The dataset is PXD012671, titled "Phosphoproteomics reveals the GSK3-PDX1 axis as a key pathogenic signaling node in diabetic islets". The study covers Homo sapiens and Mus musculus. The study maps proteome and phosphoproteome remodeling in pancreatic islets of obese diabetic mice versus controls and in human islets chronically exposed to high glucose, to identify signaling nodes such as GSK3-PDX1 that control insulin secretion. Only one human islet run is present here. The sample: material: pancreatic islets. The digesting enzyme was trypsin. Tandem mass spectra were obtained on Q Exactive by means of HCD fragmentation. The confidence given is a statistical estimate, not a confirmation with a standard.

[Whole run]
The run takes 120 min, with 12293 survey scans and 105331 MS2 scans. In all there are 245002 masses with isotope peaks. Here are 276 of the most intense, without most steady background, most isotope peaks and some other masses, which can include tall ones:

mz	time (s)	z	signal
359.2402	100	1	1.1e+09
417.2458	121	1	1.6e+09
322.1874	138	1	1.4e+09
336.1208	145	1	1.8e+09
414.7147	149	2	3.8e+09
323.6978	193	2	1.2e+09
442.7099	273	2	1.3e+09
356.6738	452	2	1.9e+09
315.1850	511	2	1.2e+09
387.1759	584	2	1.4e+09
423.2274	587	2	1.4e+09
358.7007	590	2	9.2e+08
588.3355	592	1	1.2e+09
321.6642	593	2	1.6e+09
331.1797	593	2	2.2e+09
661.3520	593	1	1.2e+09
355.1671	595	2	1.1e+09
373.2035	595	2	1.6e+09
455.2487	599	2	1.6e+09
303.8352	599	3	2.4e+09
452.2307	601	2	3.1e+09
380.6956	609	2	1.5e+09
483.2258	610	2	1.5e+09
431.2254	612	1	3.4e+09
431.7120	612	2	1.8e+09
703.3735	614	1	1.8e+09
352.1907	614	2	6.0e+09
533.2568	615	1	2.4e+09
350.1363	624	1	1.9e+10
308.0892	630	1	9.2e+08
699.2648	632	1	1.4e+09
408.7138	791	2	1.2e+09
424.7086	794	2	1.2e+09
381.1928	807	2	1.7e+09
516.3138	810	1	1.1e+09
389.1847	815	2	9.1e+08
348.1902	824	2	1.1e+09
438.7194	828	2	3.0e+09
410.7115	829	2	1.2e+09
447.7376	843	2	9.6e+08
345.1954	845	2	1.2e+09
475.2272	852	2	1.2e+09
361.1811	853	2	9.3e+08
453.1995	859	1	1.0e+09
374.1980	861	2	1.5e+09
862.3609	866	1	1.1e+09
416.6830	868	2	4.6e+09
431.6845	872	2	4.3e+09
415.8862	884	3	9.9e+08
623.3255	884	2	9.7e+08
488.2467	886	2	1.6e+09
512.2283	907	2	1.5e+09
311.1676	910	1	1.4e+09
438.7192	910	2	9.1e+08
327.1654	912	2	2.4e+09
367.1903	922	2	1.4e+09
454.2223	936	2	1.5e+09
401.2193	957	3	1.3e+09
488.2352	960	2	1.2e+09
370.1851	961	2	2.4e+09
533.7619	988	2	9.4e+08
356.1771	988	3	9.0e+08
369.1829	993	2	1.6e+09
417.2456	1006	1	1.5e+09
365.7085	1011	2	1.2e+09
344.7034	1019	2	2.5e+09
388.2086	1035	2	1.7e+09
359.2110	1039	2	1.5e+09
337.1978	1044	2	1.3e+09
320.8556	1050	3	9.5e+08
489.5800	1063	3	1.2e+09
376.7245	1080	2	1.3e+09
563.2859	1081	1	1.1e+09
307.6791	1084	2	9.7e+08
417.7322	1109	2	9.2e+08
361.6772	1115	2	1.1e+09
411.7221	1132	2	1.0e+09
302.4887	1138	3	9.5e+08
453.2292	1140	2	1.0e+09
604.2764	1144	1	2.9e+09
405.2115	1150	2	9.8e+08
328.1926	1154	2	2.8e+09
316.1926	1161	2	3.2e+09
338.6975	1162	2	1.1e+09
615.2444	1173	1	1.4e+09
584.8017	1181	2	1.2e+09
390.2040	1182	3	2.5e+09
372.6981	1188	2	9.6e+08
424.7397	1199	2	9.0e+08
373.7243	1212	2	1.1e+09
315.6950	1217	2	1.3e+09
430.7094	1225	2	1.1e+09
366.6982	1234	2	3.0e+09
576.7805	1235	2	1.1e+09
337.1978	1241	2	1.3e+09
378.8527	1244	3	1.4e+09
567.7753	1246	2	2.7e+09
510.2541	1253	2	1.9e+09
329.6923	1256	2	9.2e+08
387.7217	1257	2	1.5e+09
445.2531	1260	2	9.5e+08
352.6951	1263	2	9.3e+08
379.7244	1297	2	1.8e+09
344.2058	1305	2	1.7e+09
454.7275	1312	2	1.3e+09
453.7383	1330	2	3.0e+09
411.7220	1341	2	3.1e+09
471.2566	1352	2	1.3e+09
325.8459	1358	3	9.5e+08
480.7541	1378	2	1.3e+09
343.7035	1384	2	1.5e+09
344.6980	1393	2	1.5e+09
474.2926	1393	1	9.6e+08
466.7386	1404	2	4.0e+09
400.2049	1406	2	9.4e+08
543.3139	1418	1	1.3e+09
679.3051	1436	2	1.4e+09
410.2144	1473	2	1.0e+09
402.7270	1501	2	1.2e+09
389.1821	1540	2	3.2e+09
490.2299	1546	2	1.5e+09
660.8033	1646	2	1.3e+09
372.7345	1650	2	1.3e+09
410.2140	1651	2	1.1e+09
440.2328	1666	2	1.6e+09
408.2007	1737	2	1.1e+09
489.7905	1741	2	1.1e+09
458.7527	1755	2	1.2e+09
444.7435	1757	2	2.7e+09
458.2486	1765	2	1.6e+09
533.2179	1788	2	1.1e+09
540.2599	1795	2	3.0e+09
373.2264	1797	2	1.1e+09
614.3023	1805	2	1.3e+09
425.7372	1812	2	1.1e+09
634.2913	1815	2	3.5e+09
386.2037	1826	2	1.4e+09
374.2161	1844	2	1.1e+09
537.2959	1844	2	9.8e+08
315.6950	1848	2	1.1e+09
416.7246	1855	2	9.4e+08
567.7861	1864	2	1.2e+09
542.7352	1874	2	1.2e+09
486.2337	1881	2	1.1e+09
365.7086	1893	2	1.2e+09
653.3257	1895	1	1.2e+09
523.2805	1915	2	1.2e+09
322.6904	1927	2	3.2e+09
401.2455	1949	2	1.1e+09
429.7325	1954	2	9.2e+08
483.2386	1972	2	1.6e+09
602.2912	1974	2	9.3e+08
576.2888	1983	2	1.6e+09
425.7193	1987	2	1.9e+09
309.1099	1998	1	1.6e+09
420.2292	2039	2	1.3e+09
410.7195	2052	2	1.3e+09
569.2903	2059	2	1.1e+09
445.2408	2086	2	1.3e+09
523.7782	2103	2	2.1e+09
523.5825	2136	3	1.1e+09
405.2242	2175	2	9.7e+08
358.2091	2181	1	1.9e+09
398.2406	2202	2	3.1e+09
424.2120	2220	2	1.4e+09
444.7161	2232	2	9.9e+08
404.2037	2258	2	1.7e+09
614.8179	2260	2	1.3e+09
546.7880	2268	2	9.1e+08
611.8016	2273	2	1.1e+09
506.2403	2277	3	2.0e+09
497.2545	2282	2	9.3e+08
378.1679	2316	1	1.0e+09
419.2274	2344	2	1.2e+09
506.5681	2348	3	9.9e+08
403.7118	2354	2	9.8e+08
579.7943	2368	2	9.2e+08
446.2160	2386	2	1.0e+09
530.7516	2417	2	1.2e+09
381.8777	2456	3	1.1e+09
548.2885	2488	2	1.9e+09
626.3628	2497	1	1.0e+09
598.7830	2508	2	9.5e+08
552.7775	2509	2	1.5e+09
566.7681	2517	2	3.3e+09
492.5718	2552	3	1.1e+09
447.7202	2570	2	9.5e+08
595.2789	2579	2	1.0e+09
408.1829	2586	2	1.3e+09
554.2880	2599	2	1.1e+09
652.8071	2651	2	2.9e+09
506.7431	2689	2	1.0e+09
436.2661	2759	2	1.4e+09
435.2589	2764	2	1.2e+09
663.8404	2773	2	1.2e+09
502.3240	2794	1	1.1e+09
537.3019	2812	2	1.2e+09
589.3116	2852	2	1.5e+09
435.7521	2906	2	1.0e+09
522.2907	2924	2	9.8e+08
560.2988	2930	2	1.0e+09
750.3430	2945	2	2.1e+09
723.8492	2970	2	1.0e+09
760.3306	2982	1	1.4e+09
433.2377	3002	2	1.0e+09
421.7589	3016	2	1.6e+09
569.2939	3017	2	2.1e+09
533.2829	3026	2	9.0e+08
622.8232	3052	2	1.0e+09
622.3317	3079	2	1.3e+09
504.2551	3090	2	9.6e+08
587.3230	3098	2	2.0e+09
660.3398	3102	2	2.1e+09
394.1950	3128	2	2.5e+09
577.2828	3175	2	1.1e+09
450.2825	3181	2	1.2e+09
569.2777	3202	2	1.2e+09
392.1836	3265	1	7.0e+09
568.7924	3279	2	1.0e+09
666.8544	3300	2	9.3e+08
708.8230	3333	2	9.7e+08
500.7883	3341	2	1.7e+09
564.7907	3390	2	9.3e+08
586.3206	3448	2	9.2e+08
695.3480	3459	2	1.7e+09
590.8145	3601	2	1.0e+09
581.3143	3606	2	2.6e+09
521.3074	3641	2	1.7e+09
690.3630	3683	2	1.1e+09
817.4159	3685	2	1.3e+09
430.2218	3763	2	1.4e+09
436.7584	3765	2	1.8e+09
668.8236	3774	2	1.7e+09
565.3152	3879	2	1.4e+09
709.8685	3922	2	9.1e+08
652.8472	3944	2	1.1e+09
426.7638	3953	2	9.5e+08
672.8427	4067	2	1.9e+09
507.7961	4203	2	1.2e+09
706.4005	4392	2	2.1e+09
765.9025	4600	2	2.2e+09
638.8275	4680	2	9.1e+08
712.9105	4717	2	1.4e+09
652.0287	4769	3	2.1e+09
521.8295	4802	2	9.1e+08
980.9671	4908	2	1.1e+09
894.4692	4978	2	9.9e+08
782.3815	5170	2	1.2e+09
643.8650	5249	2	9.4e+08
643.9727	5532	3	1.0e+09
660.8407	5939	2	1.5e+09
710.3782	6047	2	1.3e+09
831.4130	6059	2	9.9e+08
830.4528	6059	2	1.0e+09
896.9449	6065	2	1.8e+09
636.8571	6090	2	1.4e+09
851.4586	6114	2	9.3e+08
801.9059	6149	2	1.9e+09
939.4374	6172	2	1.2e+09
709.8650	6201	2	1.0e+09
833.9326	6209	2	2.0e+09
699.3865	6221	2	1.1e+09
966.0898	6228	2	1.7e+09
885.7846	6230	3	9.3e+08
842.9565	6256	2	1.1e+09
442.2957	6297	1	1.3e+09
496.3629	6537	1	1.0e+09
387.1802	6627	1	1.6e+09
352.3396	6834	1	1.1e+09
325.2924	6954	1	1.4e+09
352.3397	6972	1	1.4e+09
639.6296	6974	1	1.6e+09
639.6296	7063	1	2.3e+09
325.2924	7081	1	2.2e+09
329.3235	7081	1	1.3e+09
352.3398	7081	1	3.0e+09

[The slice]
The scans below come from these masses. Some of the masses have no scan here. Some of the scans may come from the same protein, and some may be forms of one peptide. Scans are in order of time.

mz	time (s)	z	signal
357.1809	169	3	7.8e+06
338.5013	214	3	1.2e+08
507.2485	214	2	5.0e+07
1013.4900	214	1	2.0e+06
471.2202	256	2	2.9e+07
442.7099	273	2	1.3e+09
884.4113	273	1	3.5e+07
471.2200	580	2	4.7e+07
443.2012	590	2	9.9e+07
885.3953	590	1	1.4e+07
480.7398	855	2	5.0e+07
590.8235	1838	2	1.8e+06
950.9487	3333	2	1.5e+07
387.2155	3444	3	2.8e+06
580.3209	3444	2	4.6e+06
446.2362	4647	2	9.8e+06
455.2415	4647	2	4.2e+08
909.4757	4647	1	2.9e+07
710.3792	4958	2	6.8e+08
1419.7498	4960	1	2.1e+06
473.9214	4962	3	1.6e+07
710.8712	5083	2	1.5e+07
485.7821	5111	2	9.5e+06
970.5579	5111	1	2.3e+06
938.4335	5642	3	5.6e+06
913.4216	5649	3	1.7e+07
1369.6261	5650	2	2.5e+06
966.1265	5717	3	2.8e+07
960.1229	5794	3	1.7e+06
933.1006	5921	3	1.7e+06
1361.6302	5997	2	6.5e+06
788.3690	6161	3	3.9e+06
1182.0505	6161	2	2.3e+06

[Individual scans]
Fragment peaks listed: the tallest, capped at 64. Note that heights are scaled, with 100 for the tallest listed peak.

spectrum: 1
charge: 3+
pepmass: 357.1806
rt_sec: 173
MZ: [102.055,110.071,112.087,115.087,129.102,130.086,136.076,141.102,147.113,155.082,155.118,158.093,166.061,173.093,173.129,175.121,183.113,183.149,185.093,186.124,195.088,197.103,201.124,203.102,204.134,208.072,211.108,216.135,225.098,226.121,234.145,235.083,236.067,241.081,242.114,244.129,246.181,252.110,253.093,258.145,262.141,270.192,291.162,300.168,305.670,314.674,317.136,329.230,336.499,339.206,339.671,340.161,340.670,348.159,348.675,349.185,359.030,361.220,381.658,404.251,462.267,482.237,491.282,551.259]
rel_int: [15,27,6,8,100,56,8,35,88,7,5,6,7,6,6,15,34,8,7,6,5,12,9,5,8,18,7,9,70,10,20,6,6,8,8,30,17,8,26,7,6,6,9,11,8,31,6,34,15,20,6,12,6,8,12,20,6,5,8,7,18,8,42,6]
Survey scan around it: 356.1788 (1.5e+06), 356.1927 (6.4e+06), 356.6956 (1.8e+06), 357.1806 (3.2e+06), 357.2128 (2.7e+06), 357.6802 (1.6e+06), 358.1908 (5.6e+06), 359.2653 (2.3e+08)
Peptide: (cam)-KNHEEEVK
Conf.: toss-up, 45%
Alternatives: KNH(cam)EEEVK (long shot, 30%); K(cam)NHEEEVK (long shot, 10%)
Source protein: Keratin, type I cytoskeletal 18 (KRT18, P05783) (or a close relative), if the peptide is right
Peak identities for the leading candidate: 129.102 [y1-18], 147.113 [y1], 130.086 [y1-17], 110.071 [imm(H)], 246.181 [y2], 102.055 [imm(E)], 300.168 [b2], 348.159 [b5^2], 186.124 [b1]

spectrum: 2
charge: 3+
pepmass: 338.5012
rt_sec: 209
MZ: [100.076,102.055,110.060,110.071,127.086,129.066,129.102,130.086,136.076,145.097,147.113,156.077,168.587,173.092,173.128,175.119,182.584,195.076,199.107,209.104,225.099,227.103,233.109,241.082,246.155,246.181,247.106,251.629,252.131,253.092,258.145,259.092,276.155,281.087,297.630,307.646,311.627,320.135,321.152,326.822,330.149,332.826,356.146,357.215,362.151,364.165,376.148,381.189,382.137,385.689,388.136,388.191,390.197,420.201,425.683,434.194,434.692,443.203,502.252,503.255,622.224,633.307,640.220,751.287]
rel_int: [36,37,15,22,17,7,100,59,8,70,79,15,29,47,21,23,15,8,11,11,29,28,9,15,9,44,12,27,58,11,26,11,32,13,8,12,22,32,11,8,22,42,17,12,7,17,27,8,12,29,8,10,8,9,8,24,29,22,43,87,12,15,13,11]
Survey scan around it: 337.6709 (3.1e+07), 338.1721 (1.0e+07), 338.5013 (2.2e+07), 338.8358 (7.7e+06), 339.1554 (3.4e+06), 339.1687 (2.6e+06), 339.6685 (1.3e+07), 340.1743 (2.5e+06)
Peptide: KN(deam)HEEEVK
Conf.: near certain, 99%
Source protein: Keratin, type I cytoskeletal 18 (KRT18, P05783) (or a close relative)
Peak identities: 129.102 [y1-18], 147.113 [y1], 130.086 [y1-17], 246.181 [y2], 332.826 [precursor-17^3], 102.055 [imm(E)], 320.135 [b5^2], 385.689 [y6^2], 434.692 [y7-17^2], 227.103 [b2-17], 376.148 [b6-17^2], 434.194 [b7^2], 311.627 [b5-17^2], 443.203 [y7^2], 110.071 [imm(H)], 364.165 [b3-17], 182.584 [b3-17^2], 633.307 [y5], 247.106 [b4-17^2], 382.137 [int. N(deam)HE], 357.215 [y3-18], 751.287 [b6-17], 425.683 [b7-17^2], 381.189 [b3], 388.136 [int. EEE]

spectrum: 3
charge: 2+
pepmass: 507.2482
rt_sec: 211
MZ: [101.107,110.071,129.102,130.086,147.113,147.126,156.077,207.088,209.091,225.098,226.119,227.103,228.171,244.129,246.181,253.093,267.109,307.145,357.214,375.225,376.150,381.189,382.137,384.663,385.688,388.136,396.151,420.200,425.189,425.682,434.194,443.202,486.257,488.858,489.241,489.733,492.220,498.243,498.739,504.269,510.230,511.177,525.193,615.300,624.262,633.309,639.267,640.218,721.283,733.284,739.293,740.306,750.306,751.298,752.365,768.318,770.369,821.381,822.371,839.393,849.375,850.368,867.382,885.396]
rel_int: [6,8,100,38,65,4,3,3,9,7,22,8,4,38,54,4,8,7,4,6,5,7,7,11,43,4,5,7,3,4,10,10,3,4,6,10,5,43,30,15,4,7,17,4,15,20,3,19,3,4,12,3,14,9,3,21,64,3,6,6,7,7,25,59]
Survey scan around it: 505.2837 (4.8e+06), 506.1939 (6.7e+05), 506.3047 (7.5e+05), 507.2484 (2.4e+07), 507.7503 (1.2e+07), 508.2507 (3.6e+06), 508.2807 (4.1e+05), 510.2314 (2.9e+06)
Same neutral mass as scan 2, in a different charge state and at about the same time. Recurring here: that scan's b3, b7^2, y1, y2, y5, y6^2 and y7^2.
Peptide: KN(deam)HEEEVK
Conf.: near certain, 99%
Source protein: Keratin, type I cytoskeletal 18 (KRT18, P05783) (or a close relative)
Peak identities: 129.102 [y1-18], 147.113 [y1], 770.369 [y6], 885.396 [y7], 246.181 [y2], 385.688 [y6^2], 498.243 [precursor-18^2], 244.129 [b2], 130.086 [y1-17], 498.739 [precursor-17^2], 867.382 [b7], 226.119 [b2-18], 768.318 [b6], 633.309 [y5], 525.193 [int. HEEE], 504.269 [y4], 750.306 [b6-18], 384.663 [b6^2], 443.202 [y7^2], 434.194 [b7^2], 751.298 [b6-17], 110.071 [imm(H)], 267.109 [int. HE], 227.103 [b2-17], 225.098 [int. N(deam)H-28], 850.368 [b7-17], 382.137 [int. N(deam)HE], 849.375 [b7-18], 381.189 [b3], 511.177 [int. N(deam)HEE], 101.107 [a1], 839.393 [a7], 375.225 [y3], 396.151 [int. HEE], 492.220 [b4-18], 376.150 [b6-17^2], 615.300 [y5-18], 357.214 [y3-18], 253.093 [int. N(deam)H], 228.171 [y2-18], 388.136 [int. EEE], 425.682 [b7-17^2], 510.230 [b4], 486.257 [y4-18], 639.267 [b5], 425.189 [b7-18^2], 752.365 [y6-18]

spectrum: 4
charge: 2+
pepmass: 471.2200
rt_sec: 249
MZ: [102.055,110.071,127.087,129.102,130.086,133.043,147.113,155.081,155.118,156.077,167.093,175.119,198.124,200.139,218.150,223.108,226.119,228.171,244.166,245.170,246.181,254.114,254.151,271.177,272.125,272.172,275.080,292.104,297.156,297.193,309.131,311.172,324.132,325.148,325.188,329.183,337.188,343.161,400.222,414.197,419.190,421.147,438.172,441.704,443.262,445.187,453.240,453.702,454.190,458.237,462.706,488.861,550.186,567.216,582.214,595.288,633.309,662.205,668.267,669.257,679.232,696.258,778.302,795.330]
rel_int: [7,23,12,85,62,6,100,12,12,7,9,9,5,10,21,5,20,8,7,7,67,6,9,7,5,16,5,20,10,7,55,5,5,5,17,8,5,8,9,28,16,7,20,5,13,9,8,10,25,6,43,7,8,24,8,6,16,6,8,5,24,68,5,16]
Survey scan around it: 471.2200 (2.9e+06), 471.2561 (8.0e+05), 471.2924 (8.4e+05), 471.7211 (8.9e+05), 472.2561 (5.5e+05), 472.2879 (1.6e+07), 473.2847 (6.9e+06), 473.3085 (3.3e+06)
Compared with scan 2, the neutral mass is about 72.06 Da lighter. The peaks in common include that scan's y1, y2 and y5. Moved by the same mass: scan 2's b3 to 309.131 (b2 here).
Peptide: NH(cam)EEEVK
Conf.: likely, 65%
Source protein: Keratin, type I cytoskeletal 18 (KRT18, P05783) (or a close relative), if the peptide is right
Peak identities: 147.113 [y1], 129.102 [y1-18], 696.258 [b5], 246.181 [y2], 130.086 [y1-17], 309.131 [b2], 462.706 [precursor-17^2], 414.197 [y6^2], 567.216 [b4], 679.232 [b5-17], 110.071 [imm(H)], 438.172 [b3], 292.104 [b2-17], 633.309 [y5], 795.330 [b6], 550.186 [b4-17], 582.214 [int. H(cam)EEE], 228.171 [y2-18], 668.267 [a5], 102.055 [imm(E)], 421.147 [b3-17], 778.302 [b6-17], 324.132 [int. H(cam)E]

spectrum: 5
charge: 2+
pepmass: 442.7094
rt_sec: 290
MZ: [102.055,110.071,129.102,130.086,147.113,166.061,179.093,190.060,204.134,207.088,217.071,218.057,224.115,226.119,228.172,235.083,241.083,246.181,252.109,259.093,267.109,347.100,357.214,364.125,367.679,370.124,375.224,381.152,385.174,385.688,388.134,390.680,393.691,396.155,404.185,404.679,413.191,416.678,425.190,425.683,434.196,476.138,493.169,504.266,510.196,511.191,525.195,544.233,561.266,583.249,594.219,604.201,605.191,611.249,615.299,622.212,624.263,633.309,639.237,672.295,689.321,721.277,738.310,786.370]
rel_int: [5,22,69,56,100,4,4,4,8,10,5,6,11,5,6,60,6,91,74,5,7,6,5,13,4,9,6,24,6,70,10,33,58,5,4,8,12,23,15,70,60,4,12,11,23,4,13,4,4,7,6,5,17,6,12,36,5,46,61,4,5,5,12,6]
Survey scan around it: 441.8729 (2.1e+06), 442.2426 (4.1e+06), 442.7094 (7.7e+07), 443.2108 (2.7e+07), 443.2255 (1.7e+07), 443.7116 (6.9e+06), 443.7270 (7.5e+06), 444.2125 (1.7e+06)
Compared with scan 2, this peptide measures about 129.08 Da lighter. Shared peaks include that scan's y1, y2, y5 and y6^2. Moved by the same mass: that scan's b3 to 252.109 (b2 here).
Peptide: NHEEEVK
Conf.: near certain, 99%
Source protein: Keratin, type I cytoskeletal 18 (KRT18, P05783) (or a close relative)
Peak identities: 147.113 [y1], 246.181 [y2], 252.109 [b2], 385.688 [y6^2], 129.102 [y1-18], 639.237 [b5], 434.196 [precursor-17^2], 235.083 [b2-17], 130.086 [y1-17], 633.309 [y5], 622.212 [b5-17], 381.152 [b3], 510.196 [b4], 110.071 [imm(H)], 364.125 [b3-17], 525.195 [int. HEEE], 615.299 [y5-18], 738.310 [b6], 493.169 [b4-17], 224.115 [a2], 504.266 [y4], 388.134 [int. EEE], 370.124 [int. EEE-18], 267.109 [int. HE], 228.172 [y2-18], 375.224 [y3], 241.083 [int. EE-18], 259.093 [int. EE], 102.055 [imm(E)], 721.277 [b6-17], 396.155 [int. HEE], 357.214 [y3-18]

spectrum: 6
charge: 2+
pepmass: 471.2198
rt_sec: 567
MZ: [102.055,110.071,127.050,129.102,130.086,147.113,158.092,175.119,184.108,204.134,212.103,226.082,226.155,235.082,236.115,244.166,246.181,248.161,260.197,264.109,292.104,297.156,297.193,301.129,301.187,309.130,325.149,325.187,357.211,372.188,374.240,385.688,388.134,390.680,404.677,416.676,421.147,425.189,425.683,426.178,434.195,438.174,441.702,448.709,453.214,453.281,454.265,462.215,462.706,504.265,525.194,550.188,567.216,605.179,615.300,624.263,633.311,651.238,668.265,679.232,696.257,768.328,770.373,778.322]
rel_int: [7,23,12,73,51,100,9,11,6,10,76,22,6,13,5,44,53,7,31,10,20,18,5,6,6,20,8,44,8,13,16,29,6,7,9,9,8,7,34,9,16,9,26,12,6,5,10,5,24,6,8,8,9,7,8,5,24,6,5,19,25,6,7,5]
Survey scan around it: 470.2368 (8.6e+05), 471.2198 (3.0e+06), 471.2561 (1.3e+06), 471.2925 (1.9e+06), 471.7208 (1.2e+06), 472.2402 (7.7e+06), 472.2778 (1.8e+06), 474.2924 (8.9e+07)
Relative to scan 5, this peptide measures about 57.02 Da heavier. Shared peaks include scan 5's y1, y2, y4, y5 and y6^2. Shifted by that mass: scan 5's b2 to 309.130, b3 to 438.174, b4 to 567.216, b5 to 696.257.
Peptide: (cam)-NHEEEVK
Conf.: very likely, 85%
Source protein: Keratin, type I cytoskeletal 18 (KRT18, P05783) (or a close relative)
Peak identities: 147.113 [y1], 129.102 [y1-18], 246.181 [y2], 130.086 [y1-17], 385.688 [y6^2], 696.257 [b5], 633.311 [y5], 462.706 [precursor-17^2], 110.071 [imm(H)], 309.130 [b2], 292.104 [b2-17], 679.232 [b5-17], 438.174 [b3], 567.216 [b4], 550.188 [b4-17], 357.211 [y3-18], 421.147 [b3-17], 615.300 [y5-18], 525.194 [int. HEEE], 770.373 [y6], 102.055 [imm(E)], 388.134 [int. EEE], 504.265 [y4], 462.215 [precursor-18^2], 668.265 [a5]

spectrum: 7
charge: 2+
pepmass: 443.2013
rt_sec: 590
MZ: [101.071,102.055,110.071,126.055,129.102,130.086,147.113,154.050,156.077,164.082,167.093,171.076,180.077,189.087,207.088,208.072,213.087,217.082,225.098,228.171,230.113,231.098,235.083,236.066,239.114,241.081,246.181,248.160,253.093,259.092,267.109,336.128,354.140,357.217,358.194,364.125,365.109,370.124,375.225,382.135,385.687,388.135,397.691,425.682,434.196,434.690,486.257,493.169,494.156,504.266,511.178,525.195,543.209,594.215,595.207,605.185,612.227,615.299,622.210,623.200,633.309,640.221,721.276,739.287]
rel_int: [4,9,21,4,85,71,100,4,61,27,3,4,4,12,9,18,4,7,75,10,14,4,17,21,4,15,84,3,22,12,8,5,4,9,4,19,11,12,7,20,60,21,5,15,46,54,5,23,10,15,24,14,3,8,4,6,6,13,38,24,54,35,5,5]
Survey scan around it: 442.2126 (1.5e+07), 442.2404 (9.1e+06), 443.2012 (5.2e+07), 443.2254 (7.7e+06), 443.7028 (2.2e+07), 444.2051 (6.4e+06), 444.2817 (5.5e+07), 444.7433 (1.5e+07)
Against scan 5, the neutral mass is about 0.98 Da heavier. Recurring here: that scan's y1, y2, y3, y4, y5 and y6^2. Moved by the same mass: that scan's b2 to 253.093, b3 to 382.135, b4 to 511.178, b5 to 640.221, b6 to 739.287.
Peptide: N(deam)HEEEVK
Conf.: near certain, 99%
Source protein: Keratin, type I cytoskeletal 18 (KRT18, P05783) (or a close relative)
Peak identities: 147.113 [y1], 129.102 [y1-18], 246.181 [y2], 225.098 [a2], 130.086 [y1-17], 385.687 [y6^2], 633.309 [y5], 434.690 [precursor-17^2], 434.196 [precursor-18^2], 622.210 [b5-18], 640.221 [b5], 511.178 [b4], 623.200 [b5-17], 493.169 [b4-18], 253.093 [b2], 388.135 [int. EEE], 110.071 [imm(H)], 236.066 [b2-17], 382.135 [b3], 364.125 [b3-18], 235.083 [b2-18], 241.081 [int. EE-18], 504.266 [y4], 525.195 [int. HEEE], 615.299 [y5-18], 370.124 [int. EEE-18], 259.092 [int. EE], 365.109 [b3-17], 494.156 [b4-17], 228.171 [y2-18], 102.055 [imm(E)], 357.217 [y3-18], 267.109 [int. HE], 375.225 [y3], 612.227 [a5], 486.257 [y4-18], 739.287 [b6], 721.276 [b6-18], 354.140 [a3], 239.114 [int. HE-28], 231.098 [int. EE-28], 358.194 [y3-17]

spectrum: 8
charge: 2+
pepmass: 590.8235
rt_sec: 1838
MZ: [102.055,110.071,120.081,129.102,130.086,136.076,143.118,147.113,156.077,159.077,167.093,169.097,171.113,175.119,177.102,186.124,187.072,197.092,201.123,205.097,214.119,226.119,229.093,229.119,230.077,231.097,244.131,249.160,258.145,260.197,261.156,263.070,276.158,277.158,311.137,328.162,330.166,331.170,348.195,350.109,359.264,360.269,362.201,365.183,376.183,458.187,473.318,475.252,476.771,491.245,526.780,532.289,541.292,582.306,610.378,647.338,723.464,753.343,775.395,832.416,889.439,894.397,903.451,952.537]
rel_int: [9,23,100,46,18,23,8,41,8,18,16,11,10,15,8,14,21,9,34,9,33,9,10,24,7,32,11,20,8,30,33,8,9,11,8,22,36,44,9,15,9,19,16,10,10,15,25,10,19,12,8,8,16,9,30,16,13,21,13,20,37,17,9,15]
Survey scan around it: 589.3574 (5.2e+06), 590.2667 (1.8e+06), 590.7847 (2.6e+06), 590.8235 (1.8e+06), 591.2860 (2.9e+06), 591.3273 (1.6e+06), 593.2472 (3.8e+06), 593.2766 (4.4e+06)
Peptide: VENDIHGLRK
Conf.: near certain, 99%
Source protein: Keratin, type I cytoskeletal 18 (KRT18, P05783) (or a close relative)
Peak identities: 129.102 [y1-18], 147.113 [y1], 201.123 [a2], 610.378 [y5], 473.318 [y4], 229.119 [b2], 110.071 [imm(H)], 476.771 [y8^2], 130.086 [y1-17], 541.292 [y9^2], 952.537 [y8], 458.187 [b4], 723.464 [y6], 102.055 [imm(E)], 532.289 [y9-18^2]

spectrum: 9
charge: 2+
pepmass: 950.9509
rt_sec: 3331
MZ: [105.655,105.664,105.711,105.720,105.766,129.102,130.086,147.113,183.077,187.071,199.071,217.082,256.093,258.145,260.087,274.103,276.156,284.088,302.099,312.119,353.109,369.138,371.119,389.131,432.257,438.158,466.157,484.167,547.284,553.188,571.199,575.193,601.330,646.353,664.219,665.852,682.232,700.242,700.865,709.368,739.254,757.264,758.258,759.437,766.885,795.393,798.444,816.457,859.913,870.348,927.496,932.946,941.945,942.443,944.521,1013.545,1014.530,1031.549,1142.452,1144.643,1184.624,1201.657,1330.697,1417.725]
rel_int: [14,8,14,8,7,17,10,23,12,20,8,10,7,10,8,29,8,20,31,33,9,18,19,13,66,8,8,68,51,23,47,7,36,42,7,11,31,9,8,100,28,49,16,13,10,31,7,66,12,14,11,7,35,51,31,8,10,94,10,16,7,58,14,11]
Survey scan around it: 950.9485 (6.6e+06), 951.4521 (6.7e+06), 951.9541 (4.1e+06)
Peptide: none found

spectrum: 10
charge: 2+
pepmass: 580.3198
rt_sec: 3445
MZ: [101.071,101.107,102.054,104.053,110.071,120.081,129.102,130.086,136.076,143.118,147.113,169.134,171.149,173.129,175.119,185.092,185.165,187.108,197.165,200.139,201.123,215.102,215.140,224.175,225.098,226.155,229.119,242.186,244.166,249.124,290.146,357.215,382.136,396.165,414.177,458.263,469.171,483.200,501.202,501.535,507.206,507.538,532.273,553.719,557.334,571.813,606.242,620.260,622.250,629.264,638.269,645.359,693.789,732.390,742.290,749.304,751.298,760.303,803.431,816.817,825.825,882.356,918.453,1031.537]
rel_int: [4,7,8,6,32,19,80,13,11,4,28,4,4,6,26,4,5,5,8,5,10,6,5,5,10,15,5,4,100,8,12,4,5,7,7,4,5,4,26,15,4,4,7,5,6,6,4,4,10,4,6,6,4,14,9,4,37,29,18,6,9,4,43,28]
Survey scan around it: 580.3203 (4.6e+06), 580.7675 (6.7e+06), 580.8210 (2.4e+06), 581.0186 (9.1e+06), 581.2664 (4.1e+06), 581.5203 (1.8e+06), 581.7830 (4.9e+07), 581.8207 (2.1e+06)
Peptide: KLDASILEDR
Conf.: near certain, 99%
Source protein: Zinc finger protein ubi-d4 (DPF2, Q92785)
Peak identities: 918.453 [y8], 1031.537 [y9], 175.119 [y1], 803.431 [y7], 732.390 [y6], 290.146 [y2], 102.054 [imm(E)], 532.273 [y4], 101.107 [a1], 645.359 [y5], 224.175 [b2-18], 242.186 [b2], 357.215 [b3]

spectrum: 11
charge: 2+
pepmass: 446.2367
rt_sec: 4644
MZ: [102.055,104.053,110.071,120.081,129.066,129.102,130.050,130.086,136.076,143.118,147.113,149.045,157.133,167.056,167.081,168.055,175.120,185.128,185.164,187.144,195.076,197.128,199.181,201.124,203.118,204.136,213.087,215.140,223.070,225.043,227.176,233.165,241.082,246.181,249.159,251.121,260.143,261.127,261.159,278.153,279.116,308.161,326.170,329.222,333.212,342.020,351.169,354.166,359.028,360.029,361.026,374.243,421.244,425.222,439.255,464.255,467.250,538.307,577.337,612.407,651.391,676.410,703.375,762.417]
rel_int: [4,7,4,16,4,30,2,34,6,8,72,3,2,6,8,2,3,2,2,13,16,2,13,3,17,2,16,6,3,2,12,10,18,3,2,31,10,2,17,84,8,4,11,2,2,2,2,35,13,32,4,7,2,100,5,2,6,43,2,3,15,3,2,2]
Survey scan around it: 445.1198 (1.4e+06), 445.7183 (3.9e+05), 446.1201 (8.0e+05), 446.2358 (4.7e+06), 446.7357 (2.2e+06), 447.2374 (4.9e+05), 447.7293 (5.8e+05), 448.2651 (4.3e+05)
Peptide: EE(-h2o)LLFMK
Conf.: toss-up, 60%
Alternatives: E(-h2o)ELLFMK (long shot, 30%)
Source protein: Keratin, type I cytoskeletal 18 (KRT18, P05783) (or a close relative)
Peak identities for the leading candidate: 425.222 [y3], 278.153 [y2], 147.113 [y1], 538.307 [y4], 354.166 [b3], 130.086 [y1-17], 251.121 [int. FM-28], 129.102 [y1-18], 241.082 [b2], 261.159 [int. LF], 120.081 [imm(F)], 213.087 [a2], 651.391 [y5], 199.181 [int. LL-28], 227.176 [int. LL], 326.170 [a3], 233.165 [int. LF-28], 260.143 [y2-18], 279.116 [int. FM], 374.243 [int. LLF], 104.053 [imm(M)], 467.250 [b4], 439.255 [a4], 102.055 [a1], 223.070 [b2-18], 762.417 [y6], 261.127 [y2-17]

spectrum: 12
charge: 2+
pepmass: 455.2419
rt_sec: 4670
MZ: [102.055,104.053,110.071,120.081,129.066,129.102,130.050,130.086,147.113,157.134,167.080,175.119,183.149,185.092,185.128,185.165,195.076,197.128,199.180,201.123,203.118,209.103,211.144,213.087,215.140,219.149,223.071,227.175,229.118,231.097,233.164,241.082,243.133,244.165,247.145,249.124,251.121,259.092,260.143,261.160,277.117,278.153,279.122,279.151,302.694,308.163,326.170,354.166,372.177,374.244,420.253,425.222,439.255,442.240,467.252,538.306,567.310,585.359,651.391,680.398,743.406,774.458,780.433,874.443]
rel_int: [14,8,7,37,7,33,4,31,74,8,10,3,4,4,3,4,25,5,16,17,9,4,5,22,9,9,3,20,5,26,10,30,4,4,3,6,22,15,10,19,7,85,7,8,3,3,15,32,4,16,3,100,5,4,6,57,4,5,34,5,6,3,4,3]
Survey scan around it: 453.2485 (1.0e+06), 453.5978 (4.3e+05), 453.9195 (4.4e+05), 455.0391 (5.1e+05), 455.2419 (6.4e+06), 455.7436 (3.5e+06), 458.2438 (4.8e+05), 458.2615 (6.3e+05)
Peptide: EELLFMK
Conf.: near certain, 99%
Source protein: Keratin, type I cytoskeletal 18 (KRT18, P05783) (or a close relative)
Peak identities: 425.222 [y3], 278.153 [y2], 147.113 [y1], 538.306 [y4], 120.081 [imm(F)], 651.391 [y5], 129.102 [y1-18], 354.166 [b3-18], 130.086 [y1-17], 241.082 [b2-18], 231.097 [a2], 227.175 [int. LL], 261.160 [int. LF], 374.244 [int. LLF], 199.180 [int. LL-28], 259.092 [b2], 102.055 [a1], 260.143 [y2-18], 233.164 [int. LF-28], 215.140 [int. EL-28], 104.053 [imm(M)], 467.252 [b4-18], 780.433 [y6], 243.133 [int. EL], 372.177 [b3]

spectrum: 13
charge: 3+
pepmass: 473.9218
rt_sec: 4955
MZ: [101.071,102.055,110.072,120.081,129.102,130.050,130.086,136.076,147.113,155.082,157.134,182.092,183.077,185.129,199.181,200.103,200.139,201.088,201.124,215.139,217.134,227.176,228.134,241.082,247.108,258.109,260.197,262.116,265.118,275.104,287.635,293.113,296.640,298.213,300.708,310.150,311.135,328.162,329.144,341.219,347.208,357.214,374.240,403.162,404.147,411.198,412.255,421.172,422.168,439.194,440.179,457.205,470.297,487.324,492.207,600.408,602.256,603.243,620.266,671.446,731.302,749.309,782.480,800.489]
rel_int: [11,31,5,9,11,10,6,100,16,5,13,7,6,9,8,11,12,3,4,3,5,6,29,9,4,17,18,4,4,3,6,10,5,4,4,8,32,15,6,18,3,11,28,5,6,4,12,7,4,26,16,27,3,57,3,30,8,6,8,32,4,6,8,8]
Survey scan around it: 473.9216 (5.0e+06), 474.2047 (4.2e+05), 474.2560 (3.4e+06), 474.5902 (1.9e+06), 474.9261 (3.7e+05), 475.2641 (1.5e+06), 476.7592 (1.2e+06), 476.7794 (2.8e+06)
Peptide: QAQEYEALLNIK
Conf.: near certain, 99%
Source protein: Keratin, type I cytoskeletal 18 (KRT18, P05783) (or a close relative)
Peak identities: 136.076 [imm(Y)], 487.324 [y4], 671.446 [y6], 311.135 [b3-17], 102.055 [imm(E)], 600.408 [y5], 228.134 [int. LN], 374.240 [y3], 457.205 [b4], 439.194 [b4-18], 341.219 [int. LLN], 260.197 [y2], 258.109 [int. QE], 147.113 [y1], 440.179 [b4-17], 328.162 [b3], 157.134 [int. AL-28], 200.139 [int. LN-28], 412.255 [int. ALLN], 101.071 [a1], 200.103 [b2], 357.214 [y3-17], 129.102 [y1-18], 293.113 [int. EY], 185.129 [int. AL], 310.150 [b3-18], 199.181 [int. LL-28], 782.480 [y7-18], 800.489 [y7], 602.256 [b5-18], 620.266 [b5], 182.092 [b2-18], 421.172 [int. QEY], 227.176 [int. LL], 130.086 [y1-17], 329.144 [int. AQE], 183.077 [b2-17], 603.243 [b5-17], 749.309 [b6], 403.162 [int. QEY-18], 298.213 [int. ALL], 731.302 [b6-18], 265.118 [int. EY-28], 300.708 [y5^2], 470.297 [y4-17], 275.104 [int. EY-18], 201.088 [int. EA], 492.207 [int. AQEY]

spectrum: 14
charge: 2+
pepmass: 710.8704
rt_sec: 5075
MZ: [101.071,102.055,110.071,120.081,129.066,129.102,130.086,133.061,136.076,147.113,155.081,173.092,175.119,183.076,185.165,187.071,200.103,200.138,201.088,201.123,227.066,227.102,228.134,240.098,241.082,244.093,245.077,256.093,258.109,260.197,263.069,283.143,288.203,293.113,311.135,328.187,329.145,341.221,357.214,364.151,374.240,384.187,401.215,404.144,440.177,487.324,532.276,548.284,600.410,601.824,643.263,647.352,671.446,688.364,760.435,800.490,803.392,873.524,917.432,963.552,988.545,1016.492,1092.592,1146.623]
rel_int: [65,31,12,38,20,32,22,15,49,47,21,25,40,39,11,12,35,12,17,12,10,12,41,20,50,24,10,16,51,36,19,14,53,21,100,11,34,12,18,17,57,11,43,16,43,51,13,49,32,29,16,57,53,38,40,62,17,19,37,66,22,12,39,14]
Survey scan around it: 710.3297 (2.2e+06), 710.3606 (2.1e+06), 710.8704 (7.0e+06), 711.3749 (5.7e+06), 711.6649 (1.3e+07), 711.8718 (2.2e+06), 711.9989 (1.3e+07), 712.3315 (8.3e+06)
Relative to scan 13, the neutral mass is about 0.98 Da heavier. The peaks in common include scan 13's y1, y2, y3, y4, y5, y6 and y7. Moved by the same mass: that scan's b2 to 201.088, b3 to 329.145.
Peptide: Q(deam)AQEYEALLNIK
Conf.: very likely, 85%
Alternatives: QAQ(deam)EYEALLNIK (long shot, 15%)
Source protein: Keratin, type I cytoskeletal 18 (KRT18, P05783) (or a close relative)
Peak identities for the leading candidate: 311.135 [b3-18], 963.552 [y8], 101.071 [imm(Q)], 800.490 [y7], 374.240 [y3], 671.446 [y6], 487.324 [y4], 258.109 [int. QE], 136.076 [imm(Y)], 147.113 [y1], 440.177 [b4-18], 228.134 [int. LN], 183.076 [b2-18], 1092.592 [y9], 260.197 [y2], 200.103 [int. AQ], 329.145 [b3], 600.410 [y5], 129.102 [y1-18], 102.055 [a1], 601.824 [y10-18^2], 173.092 [a2], 130.086 [y1-17], 293.113 [int. EY], 240.098 [int. QE-18], 357.214 [y3-17], 201.088 [b2], 364.151 [int. YEA], 341.221 [int. LLN], 200.138 [int. LN-28]

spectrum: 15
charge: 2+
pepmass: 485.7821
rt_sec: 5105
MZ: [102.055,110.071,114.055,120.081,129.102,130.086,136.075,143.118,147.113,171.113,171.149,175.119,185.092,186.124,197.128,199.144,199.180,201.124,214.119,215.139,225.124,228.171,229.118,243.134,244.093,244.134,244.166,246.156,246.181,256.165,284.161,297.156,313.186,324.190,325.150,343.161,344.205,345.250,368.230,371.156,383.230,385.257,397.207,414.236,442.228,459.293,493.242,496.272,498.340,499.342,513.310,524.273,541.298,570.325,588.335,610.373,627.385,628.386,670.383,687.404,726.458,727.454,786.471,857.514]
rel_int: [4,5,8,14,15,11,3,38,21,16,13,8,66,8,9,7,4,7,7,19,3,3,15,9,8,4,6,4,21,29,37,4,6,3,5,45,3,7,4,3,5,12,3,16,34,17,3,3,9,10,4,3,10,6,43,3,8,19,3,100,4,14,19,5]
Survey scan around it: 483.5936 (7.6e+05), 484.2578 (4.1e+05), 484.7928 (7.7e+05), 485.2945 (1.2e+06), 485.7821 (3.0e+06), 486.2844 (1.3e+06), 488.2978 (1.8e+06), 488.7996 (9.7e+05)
Peptide: (ac)-AAVVENVVK
Conf.: near certain, 99%
Source protein: Zinc finger protein ubi-d4 (DPF2, Q92785)
Peak identities: 687.404 [y6], 185.092 [b2], 343.161 [int. VEN], 588.335 [y5], 143.118 [int. AV-28], 284.161 [b3], 442.228 [int. VVEN], 256.165 [a3], 147.113 [y1], 246.181 [y2], 786.471 [y7], 459.293 [y4], 171.113 [int. AV], 129.102 [y1-18], 229.118 [int. VE], 171.149 [int. VV-28], 130.086 [y1-17], 114.055 [b1], 244.093 [int. EN], 186.124 [int. NV-28], 199.144 [int. VV], 345.250 [y3], 214.119 [int. NV], 201.124 [int. VE-28], 313.186 [int. NVV], 570.325 [y5-18], 857.514 [y8], 325.150 [int. VEN-18], 383.230 [b4], 102.055 [imm(E)], 670.383 [y6-17], 344.205 [y6^2], 228.171 [y2-18]

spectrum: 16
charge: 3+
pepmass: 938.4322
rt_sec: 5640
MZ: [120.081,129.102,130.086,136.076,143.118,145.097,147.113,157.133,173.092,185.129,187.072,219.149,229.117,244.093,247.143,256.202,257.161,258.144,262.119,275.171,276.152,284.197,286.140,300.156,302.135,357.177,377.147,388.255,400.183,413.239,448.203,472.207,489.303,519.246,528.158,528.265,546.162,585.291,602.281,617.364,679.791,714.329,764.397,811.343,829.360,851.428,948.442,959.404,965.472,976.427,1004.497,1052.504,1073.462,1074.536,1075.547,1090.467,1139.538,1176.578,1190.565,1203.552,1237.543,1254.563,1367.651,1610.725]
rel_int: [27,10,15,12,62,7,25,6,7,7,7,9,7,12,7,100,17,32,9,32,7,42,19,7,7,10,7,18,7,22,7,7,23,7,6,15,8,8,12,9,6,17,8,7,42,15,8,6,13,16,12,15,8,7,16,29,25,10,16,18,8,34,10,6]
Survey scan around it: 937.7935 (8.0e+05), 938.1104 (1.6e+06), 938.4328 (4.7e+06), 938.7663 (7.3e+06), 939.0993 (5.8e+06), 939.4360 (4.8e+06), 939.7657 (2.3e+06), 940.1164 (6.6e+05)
Peptide: (cam)-LLEDGEDFNLGDALDSSNSM(ox)QTIQK
Conf.: likely, 75%
Source protein: Keratin, type I cytoskeletal 18 (KRT18, P05783) (or a close relative), if the peptide is right
Peak identities: 256.202 [a2], 143.118 [a1], 284.197 [b2], 829.360 [b7], 1254.563 [y11], 258.144 [y2-17], 275.171 [y2], 1090.467 [b9], 120.081 [imm(F)], 147.113 [y1], 1139.538 [y10], 489.303 [y4], 413.239 [b3], 286.140 [int. LGD], 1203.552 [b10], 388.255 [y3], 257.161 [y2-18], 714.329 [b6], 976.427 [b8], 1190.565 [y11-64], 851.428 [y7], 528.265 [b4], 1052.504 [y9], 130.086 [y1-17], 965.472 [y8], 244.093 [int. GDA], 129.102 [y1-18], 357.177 [int. LGDA], 1367.651 [y12], 617.364 [y5], 262.119 [int. FN], 948.442 [y8-17], 1237.543 [y11-17], 764.397 [y6], 585.291 [b5], 811.343 [b7-18], 300.156 [int. DAL], 400.183 [int. NLGD], 187.072 [int. GE], 377.147 [int. DFN], 185.129 [int. AL], 229.117 [int. LD], 1610.725 [y15], 157.133 [int. AL-28]

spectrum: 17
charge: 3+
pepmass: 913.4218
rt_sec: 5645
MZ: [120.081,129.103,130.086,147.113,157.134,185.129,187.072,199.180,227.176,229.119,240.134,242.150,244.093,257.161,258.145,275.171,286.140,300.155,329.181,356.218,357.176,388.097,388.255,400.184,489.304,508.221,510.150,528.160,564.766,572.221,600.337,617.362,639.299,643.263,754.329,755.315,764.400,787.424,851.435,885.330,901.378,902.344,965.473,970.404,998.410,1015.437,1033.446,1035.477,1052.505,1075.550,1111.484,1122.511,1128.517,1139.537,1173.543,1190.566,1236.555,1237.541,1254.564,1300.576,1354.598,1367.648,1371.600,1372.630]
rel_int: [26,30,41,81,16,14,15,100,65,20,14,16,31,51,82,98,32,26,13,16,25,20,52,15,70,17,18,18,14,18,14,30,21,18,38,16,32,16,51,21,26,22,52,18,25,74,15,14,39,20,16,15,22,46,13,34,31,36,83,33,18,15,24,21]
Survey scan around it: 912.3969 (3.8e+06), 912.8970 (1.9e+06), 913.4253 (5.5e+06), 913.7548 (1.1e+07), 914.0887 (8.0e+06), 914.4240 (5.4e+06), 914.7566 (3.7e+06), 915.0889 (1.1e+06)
Peptide: LLED(-h2o)GEDFNLGDALDSSNSM(ox)QTIQK
Conf.: toss-up, 55%
Alternatives: LLEDGED(-h2o)FNLGDALDSSNSM(ox)QTIQK (long shot, 20%); LLEDGE(-h2o)DFNLGDALDSSNSM(ox)QTIQK (long shot, 15%)
Source protein: Keratin, type I cytoskeletal 18 (KRT18, P05783) (or a close relative)
Peak identities for the leading candidate: 199.180 [a2], 275.171 [y2], 1254.564 [y11], 258.145 [y2-17], 147.113 [y1], 1015.437 [b9], 489.304 [y4], 227.176 [b2], 388.255 [y3], 965.473 [y8], 851.435 [y7], 257.161 [y2-18], 1139.537 [y10], 130.086 [y1-17], 1052.505 [y9], 754.329 [b7], 1237.541 [y11-17], 1190.566 [y11-64], 1300.576 [b12], 764.400 [y6], 286.140 [int. LGD], 244.093 [int. GDA], 1236.555 [y11-18], 129.103 [y1-18], 617.362 [y5], 300.155 [int. DAL], 120.081 [imm(F)], 357.176 [int. LGDA], 998.410 [b9-17], 1371.600 [b13], 1128.517 [b10], 639.299 [b6], 229.119 [int. LD], 356.218 [b3], 242.150 [int. IQ], 157.134 [int. AL-28], 1122.511 [y10-17], 400.184 [int. NLGD], 187.072 [int. GE], 1367.648 [y12], 1035.477 [y9-17], 185.129 [int. AL], 600.337 [y5-17]

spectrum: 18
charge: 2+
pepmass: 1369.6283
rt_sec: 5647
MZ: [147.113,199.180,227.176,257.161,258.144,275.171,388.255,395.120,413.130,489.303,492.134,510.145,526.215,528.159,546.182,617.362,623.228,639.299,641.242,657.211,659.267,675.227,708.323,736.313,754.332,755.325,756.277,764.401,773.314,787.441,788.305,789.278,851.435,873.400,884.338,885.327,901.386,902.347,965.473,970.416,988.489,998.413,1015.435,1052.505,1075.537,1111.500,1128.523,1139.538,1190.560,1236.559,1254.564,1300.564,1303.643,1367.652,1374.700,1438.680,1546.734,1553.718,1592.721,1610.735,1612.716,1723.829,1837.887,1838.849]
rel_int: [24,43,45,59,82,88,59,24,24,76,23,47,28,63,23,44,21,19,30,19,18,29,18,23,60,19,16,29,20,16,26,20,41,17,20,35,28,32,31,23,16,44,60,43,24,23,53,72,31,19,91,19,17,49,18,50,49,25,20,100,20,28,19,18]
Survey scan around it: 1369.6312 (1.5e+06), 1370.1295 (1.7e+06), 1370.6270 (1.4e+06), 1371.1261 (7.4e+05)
Peptide: LLED(-h2o)GEDFNLGDALDSSNSM(ox)QTIQK
Conf.: toss-up, 45%
Alternatives: LLEDGED(-h2o)FNLGDALDSSNSM(ox)QTIQK (long shot, 20%); LLEDGE(-h2o)DFNLGDALDSSNSM(ox)QTIQK (long shot, 10%); LLE(-h2o)DGEDFNLGDALDSSNSM(ox)QTIQK (long shot, 10%)
Source protein: Keratin, type I cytoskeletal 18 (KRT18, P05783) (or a close relative)
Peak identities for the leading candidate: 1610.735 [y15], 1254.564 [y11], 275.171 [y2], 258.144 [y2-17], 489.303 [y4], 1139.538 [y10], 754.332 [b7], 1015.435 [b9], 388.255 [y3], 257.161 [y2-18], 1128.523 [b10], 1438.680 [y13], 1367.652 [y12], 1546.734 [y15-64], 227.176 [b2], 617.362 [y5], 998.413 [b9-17], 1052.505 [y9], 199.180 [a2], 851.435 [y7], 1190.560 [y11-64], 965.473 [y8], 764.401 [y6], 1723.829 [y16], 1553.718 [y14], 413.130 [int. ED(-h2o)GE], 147.113 [y1], 1075.537 [y10-64], 1111.500 [b10-17], 736.313 [b7-18], 1592.721 [y15-18], 1236.559 [y11-18], 639.299 [b6], 1300.564 [b12], 1303.643 [y12-64]

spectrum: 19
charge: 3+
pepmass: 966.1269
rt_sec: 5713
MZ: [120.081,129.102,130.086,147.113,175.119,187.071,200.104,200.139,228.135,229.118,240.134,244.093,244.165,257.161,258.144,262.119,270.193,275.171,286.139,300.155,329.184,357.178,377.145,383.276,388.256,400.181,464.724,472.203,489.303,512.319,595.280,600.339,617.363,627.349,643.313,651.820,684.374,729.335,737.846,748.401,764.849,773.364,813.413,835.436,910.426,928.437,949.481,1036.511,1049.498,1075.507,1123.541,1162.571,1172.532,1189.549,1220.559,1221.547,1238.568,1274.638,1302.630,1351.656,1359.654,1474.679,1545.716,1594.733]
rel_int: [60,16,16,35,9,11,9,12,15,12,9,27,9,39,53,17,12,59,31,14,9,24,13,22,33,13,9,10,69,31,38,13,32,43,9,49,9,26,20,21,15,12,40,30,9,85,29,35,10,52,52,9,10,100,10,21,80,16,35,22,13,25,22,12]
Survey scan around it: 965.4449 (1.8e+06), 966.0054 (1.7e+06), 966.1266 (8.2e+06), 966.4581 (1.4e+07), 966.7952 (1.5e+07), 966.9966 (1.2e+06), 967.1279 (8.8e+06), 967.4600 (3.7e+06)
Peptide: RLLEDGEDFNLGDALDSSNSMQTIQK
Conf.: near certain, 99%
Source protein: Keratin, type I cytoskeletal 18 (KRT18, P05783) (or a close relative)
Peak identities: 1189.549 [b10], 928.437 [b8], 1238.568 [y11], 489.303 [y4], 120.081 [imm(F)], 275.171 [y2], 258.144 [y2-17], 1123.541 [y10], 1075.507 [b9], 651.820 [b11^2], 627.349 [b5], 813.413 [b7], 257.161 [y2-18], 595.280 [b10^2], 1302.630 [b11], 1036.511 [y9], 147.113 [y1], 388.256 [y3], 617.363 [y5], 286.139 [int. LGD], 512.319 [b4], 835.436 [y7], 949.481 [y8], 244.093 [int. GDA], 729.335 [b13-17^2], 1474.679 [b13], 357.178 [int. LGDA], 1545.716 [b14], 1351.656 [y12], 383.276 [b3], 748.401 [y6], 1221.547 [y11-17], 737.846 [b13^2], 262.119 [int. FN], 130.086 [y1-17], 1274.638 [a11], 129.102 [y1-18], 228.135 [int. NL], 764.849 [b14-17^2], 300.155 [int. DAL], 1359.654 [b12], 400.181 [int. NLGD], 377.145 [int. DFN], 600.339 [y5-17], 200.139 [int. NL-28], 1594.733 [y15], 270.193 [b2], 773.364 [b14^2], 229.118 [int. LD], 187.071 [int. GE], 1220.559 [y11-18], 1172.532 [b10-17], 643.313 [b11-17^2], 464.724 [b8^2], 684.374 [b6], 910.426 [b8-18]

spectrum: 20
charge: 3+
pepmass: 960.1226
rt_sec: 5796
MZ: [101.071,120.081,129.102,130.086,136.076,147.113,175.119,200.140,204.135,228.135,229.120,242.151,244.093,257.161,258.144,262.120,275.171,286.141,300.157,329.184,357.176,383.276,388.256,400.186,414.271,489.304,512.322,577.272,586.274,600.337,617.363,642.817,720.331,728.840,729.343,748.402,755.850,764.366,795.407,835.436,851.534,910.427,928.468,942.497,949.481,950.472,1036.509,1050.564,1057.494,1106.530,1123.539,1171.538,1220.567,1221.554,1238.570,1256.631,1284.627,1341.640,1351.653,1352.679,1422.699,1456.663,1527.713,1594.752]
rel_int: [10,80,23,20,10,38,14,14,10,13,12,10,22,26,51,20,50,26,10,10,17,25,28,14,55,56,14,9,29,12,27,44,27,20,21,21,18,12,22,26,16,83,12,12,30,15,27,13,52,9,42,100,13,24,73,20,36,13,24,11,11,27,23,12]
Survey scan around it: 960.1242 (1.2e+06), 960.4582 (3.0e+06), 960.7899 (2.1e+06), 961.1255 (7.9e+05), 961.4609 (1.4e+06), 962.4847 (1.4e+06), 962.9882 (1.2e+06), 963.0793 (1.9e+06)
Against scan 19, the neutral mass is about 18.01 Da lighter. Shared peaks include that scan's y6, y7, y8, y9, y10, y11, y12 and y15. Moved by the same mass, divided by the ion's charge: scan 19's b7 to 795.407, b8 to 910.427, b9 to 1057.494, b10 to 1171.538, b10^2 to 586.274.
Peptide: RLLED(-h2o)GEDFNLGDALDSSNSMQTIQK
Conf.: likely, 65%
Alternatives: RLLEDGE(-h2o)DFNLGDALDSSNSMQTIQK (long shot, 15%); RLLEDGED(-h2o)FNLGDALDSSNSMQTIQK (long shot, 5%)
Source protein: Keratin, type I cytoskeletal 18 (KRT18, P05783) (or a close relative)
Peak identities for the leading candidate: 1171.538 [b10], 910.427 [b8], 120.081 [imm(F)], 1238.570 [y11], 489.304 [y4], 1057.494 [b9], 258.144 [y2-17], 275.171 [y2], 642.817 [b11^2], 1123.539 [y10], 147.113 [y1], 1284.627 [b11], 949.481 [y8], 586.274 [b10^2], 388.256 [y3], 720.331 [b13-17^2], 1036.509 [y9], 617.363 [y5], 1456.663 [b13], 257.161 [y2-18], 835.436 [y7], 286.141 [int. LGD], 383.276 [b3], 1351.653 [y12], 1221.554 [y11-17], 1527.713 [b14], 129.102 [y1-18], 244.093 [int. GDA], 795.407 [b7], 729.343 [b13^2+i], 748.402 [y6], 130.086 [y1-17], 1256.631 [a11], 728.840 [b13^2], 262.120 [int. FN], 755.850 [b14-17^2], 357.176 [int. LGDA], 400.186 [int. NLGD], 200.140 [int. NL-28], 512.322 [b4], 228.135 [int. NL], 1220.567 [y11-18], 1341.640 [b12], 1594.752 [y15], 764.366 [b14^2], 229.120 [int. LD], 600.337 [y5-17], 1422.699 [y13], 300.157 [int. DAL], 101.071 [imm(Q)], 242.151 [int. IQ], 577.272 [b10-18^2], 1106.530 [y10-17]

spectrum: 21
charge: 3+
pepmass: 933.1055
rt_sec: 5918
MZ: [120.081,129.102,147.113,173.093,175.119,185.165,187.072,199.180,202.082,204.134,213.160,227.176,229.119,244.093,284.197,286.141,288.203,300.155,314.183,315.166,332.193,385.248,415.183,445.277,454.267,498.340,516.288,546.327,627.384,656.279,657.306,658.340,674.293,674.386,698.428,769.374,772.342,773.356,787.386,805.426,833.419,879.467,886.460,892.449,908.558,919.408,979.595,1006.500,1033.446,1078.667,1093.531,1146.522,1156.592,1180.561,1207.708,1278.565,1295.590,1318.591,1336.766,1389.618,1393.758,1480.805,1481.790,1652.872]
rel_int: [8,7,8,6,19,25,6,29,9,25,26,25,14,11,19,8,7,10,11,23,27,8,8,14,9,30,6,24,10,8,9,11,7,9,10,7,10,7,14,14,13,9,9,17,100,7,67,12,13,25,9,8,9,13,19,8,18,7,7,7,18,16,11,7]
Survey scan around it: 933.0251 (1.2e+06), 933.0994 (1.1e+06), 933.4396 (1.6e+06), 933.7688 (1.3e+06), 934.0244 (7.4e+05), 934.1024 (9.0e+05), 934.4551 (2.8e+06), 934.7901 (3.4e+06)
Peptide: unknown

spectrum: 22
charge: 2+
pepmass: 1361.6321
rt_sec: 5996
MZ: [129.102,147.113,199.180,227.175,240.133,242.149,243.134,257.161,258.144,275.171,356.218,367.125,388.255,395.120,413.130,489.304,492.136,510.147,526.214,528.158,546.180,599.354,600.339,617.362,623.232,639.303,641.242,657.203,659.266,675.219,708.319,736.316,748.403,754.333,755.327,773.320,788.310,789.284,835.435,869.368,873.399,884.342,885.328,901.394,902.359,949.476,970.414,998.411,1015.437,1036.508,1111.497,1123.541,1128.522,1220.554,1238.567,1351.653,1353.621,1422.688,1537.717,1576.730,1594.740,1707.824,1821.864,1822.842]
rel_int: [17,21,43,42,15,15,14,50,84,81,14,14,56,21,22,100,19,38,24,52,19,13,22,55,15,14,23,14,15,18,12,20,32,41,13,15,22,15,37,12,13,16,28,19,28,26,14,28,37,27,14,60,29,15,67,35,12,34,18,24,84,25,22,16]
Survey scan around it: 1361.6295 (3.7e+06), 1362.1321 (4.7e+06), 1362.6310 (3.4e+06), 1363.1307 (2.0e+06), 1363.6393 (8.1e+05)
Compared with scan 19, this peptide measures about 174.11 Da lighter. Recurring here: scan 19's y6, y7, y8, y9, y10, y11, y12 and y15. Moved by the same mass: scan 19's b7 to 639.303 (b6 here), b9 to 901.394 (b8 here), b10 to 1015.437 (b9 here), b11 to 1128.522 (b10 here).
Peptide: LLED(-h2o)GEDFNLGDALDSSNSMQTIQK
Conf.: toss-up, 50%
Alternatives: LLEDGED(-h2o)FNLGDALDSSNSMQTIQK (long shot, 25%); LLEDGE(-h2o)DFNLGDALDSSNSMQTIQK (long shot, 15%)
Source protein: Keratin, type I cytoskeletal 18 (KRT18, P05783) (or a close relative)
Peak identities for the leading candidate: 489.304 [y4], 1594.740 [y15], 258.144 [y2-17], 275.171 [y2], 1238.567 [y11], 1123.541 [y10], 388.255 [y3], 617.362 [y5], 257.161 [y2-18], 199.180 [a2], 227.175 [b2], 835.435 [y7], 1015.437 [b9], 1351.653 [y12], 1422.688 [y13], 748.403 [y6], 1128.522 [b10], 998.411 [b9-17], 1036.508 [y9], 949.476 [y8], 1707.824 [y16], 1576.730 [y15-18], 413.130 [int. ED(-h2o)GE], 600.339 [y5-17], 1821.864 [y17], 147.113 [y1], 736.316 [b7-18], 901.394 [b8], 1537.717 [y14], 129.102 [y1-18], 242.149 [int. IQ], 1220.554 [y11-18], 356.218 [b3], 639.303 [b6], 243.134 [int. LE], 1111.497 [b10-17], 873.399 [a8], 599.354 [y5-18]

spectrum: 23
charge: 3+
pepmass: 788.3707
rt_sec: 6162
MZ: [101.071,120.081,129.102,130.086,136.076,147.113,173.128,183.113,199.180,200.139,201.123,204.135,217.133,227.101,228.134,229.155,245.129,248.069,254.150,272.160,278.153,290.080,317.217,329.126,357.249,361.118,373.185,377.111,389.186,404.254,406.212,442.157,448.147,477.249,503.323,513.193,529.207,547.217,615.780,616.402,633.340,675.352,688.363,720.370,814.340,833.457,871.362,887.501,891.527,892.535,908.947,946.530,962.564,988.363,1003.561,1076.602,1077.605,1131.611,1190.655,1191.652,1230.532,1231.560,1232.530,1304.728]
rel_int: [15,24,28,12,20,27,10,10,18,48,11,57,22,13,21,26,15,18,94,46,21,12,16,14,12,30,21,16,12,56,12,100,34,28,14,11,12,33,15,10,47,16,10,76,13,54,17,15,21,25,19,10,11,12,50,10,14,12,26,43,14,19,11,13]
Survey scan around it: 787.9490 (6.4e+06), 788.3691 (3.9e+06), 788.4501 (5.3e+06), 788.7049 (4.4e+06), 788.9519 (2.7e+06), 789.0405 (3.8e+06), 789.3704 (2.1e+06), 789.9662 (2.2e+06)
Peptide: VSC(cam)EAPGDGDPFQGLLSGVAQMK
Conf.: near certain, 99%
Source protein: EKC/KEOPS complex subunit GON7 (GON7, Q9BXV9)
Peak identities: 442.157 [int. PGDGD], 720.370 [y7], 833.457 [y8], 1003.561 [y10], 633.340 [y6], 448.147 [int. SC(cam)EA], 547.217 [b5], 361.118 [int. C(cam)EA], 477.249 [y4], 129.102 [y1-18], 147.113 [y1], 120.081 [imm(F)], 278.153 [y2], 228.134 [int. GVA], 373.185 [int. PFQ], 908.947 [y18^2], 377.111 [int. SC(cam)E], 101.071 [imm(Q)], 329.126 [b3-18], 130.086 [y1-17], 389.186 [y3-17], 529.207 [b5-18], 406.212 [y3], 1131.611 [y11], 988.363 [b10], 946.530 [y9]
Probably co-isolated: ASLINNAFQLVSIGK [z=2] - 204.135 [y2], 272.160 [b3], 317.217 [y3], 616.402 [y6], 891.527 [y8], 962.564 [y9], 1076.602 [y10], 1190.655 [y11]

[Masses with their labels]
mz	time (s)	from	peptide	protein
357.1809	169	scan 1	(cam)-KNHEEEVK (only a guess)	KRT18 (or a close relative), if the peptide is right
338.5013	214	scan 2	KN(deam)HEEEVK	KRT18 (or a close relative)
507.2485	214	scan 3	KN(deam)HEEEVK	KRT18 (or a close relative)
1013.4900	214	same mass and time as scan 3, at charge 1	KN(deam)HEEEVK	KRT18 (or a close relative)
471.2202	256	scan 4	NH(cam)EEEVK (uncertain)	KRT18 (or a close relative), if the peptide is right
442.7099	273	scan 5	NHEEEVK	KRT18 (or a close relative)
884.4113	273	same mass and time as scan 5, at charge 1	NHEEEVK	KRT18 (or a close relative)
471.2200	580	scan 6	(cam)-NHEEEVK	KRT18 (or a close relative)
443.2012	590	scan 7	N(deam)HEEEVK	KRT18 (or a close relative)
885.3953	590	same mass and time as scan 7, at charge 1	N(deam)HEEEVK	KRT18 (or a close relative)
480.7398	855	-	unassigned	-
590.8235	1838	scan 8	VENDIHGLRK	KRT18 (or a close relative)
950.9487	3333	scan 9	unassigned	-
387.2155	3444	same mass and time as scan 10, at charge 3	KLDASILEDR	DPF2
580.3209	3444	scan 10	KLDASILEDR	DPF2
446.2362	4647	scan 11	EE(-h2o)LLFMK (site uncertain)	KRT18 (or a close relative)
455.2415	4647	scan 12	EELLFMK	KRT18 (or a close relative)
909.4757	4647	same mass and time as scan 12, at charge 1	EELLFMK	KRT18 (or a close relative)
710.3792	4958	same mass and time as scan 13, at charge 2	QAQEYEALLNIK	KRT18 (or a close relative)
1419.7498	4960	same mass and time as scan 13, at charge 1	QAQEYEALLNIK	KRT18 (or a close relative)
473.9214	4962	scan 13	QAQEYEALLNIK	KRT18 (or a close relative)
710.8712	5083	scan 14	Q(deam)AQEYEALLNIK (site uncertain)	KRT18 (or a close relative)
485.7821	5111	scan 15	(ac)-AAVVENVVK	DPF2
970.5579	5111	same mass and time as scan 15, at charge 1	(ac)-AAVVENVVK	DPF2
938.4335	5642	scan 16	(cam)-LLEDGEDFNLGDALDSSNSM(ox)QTIQK (uncertain)	KRT18 (or a close relative), if the peptide is right
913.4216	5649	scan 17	LLED(-h2o)GEDFNLGDALDSSNSM(ox)QTIQK (site uncertain)	KRT18 (or a close relative)
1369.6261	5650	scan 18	LLED(-h2o)GEDFNLGDALDSSNSM(ox)QTIQK (site uncertain)	KRT18 (or a close relative)
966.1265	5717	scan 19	RLLEDGEDFNLGDALDSSNSMQTIQK	KRT18 (or a close relative)
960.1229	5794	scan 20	RLLED(-h2o)GEDFNLGDALDSSNSMQTIQK (site uncertain)	KRT18 (or a close relative)
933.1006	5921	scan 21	unassigned	-
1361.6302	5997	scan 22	LLED(-h2o)GEDFNLGDALDSSNSMQTIQK (site uncertain)	KRT18 (or a close relative)
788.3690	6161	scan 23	VSC(cam)EAPGDGDPFQGLLSGVAQMK	GON7
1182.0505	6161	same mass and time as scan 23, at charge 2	VSC(cam)EAPGDGDPFQGLLSGVAQMK	GON7

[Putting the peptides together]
- Scans 2, 3, 5, 6, 7, 8, 11, 12, 13, 14, 17, 18, 19, 20 and 22: 7 peptides of Keratin, type I cytoskeletal 18 (KRT18, P05783). These scans cover residues 178-187, 208-222, 359-370 and 382-407 of its 430 residues. Scans 1, 4 and 16 may belong here too.
- Scans 10 and 15: 2 peptides of Zinc finger protein ubi-d4 (DPF2, Q92785). These scans cover residues 2-10 and 196-205 of its 391 residues.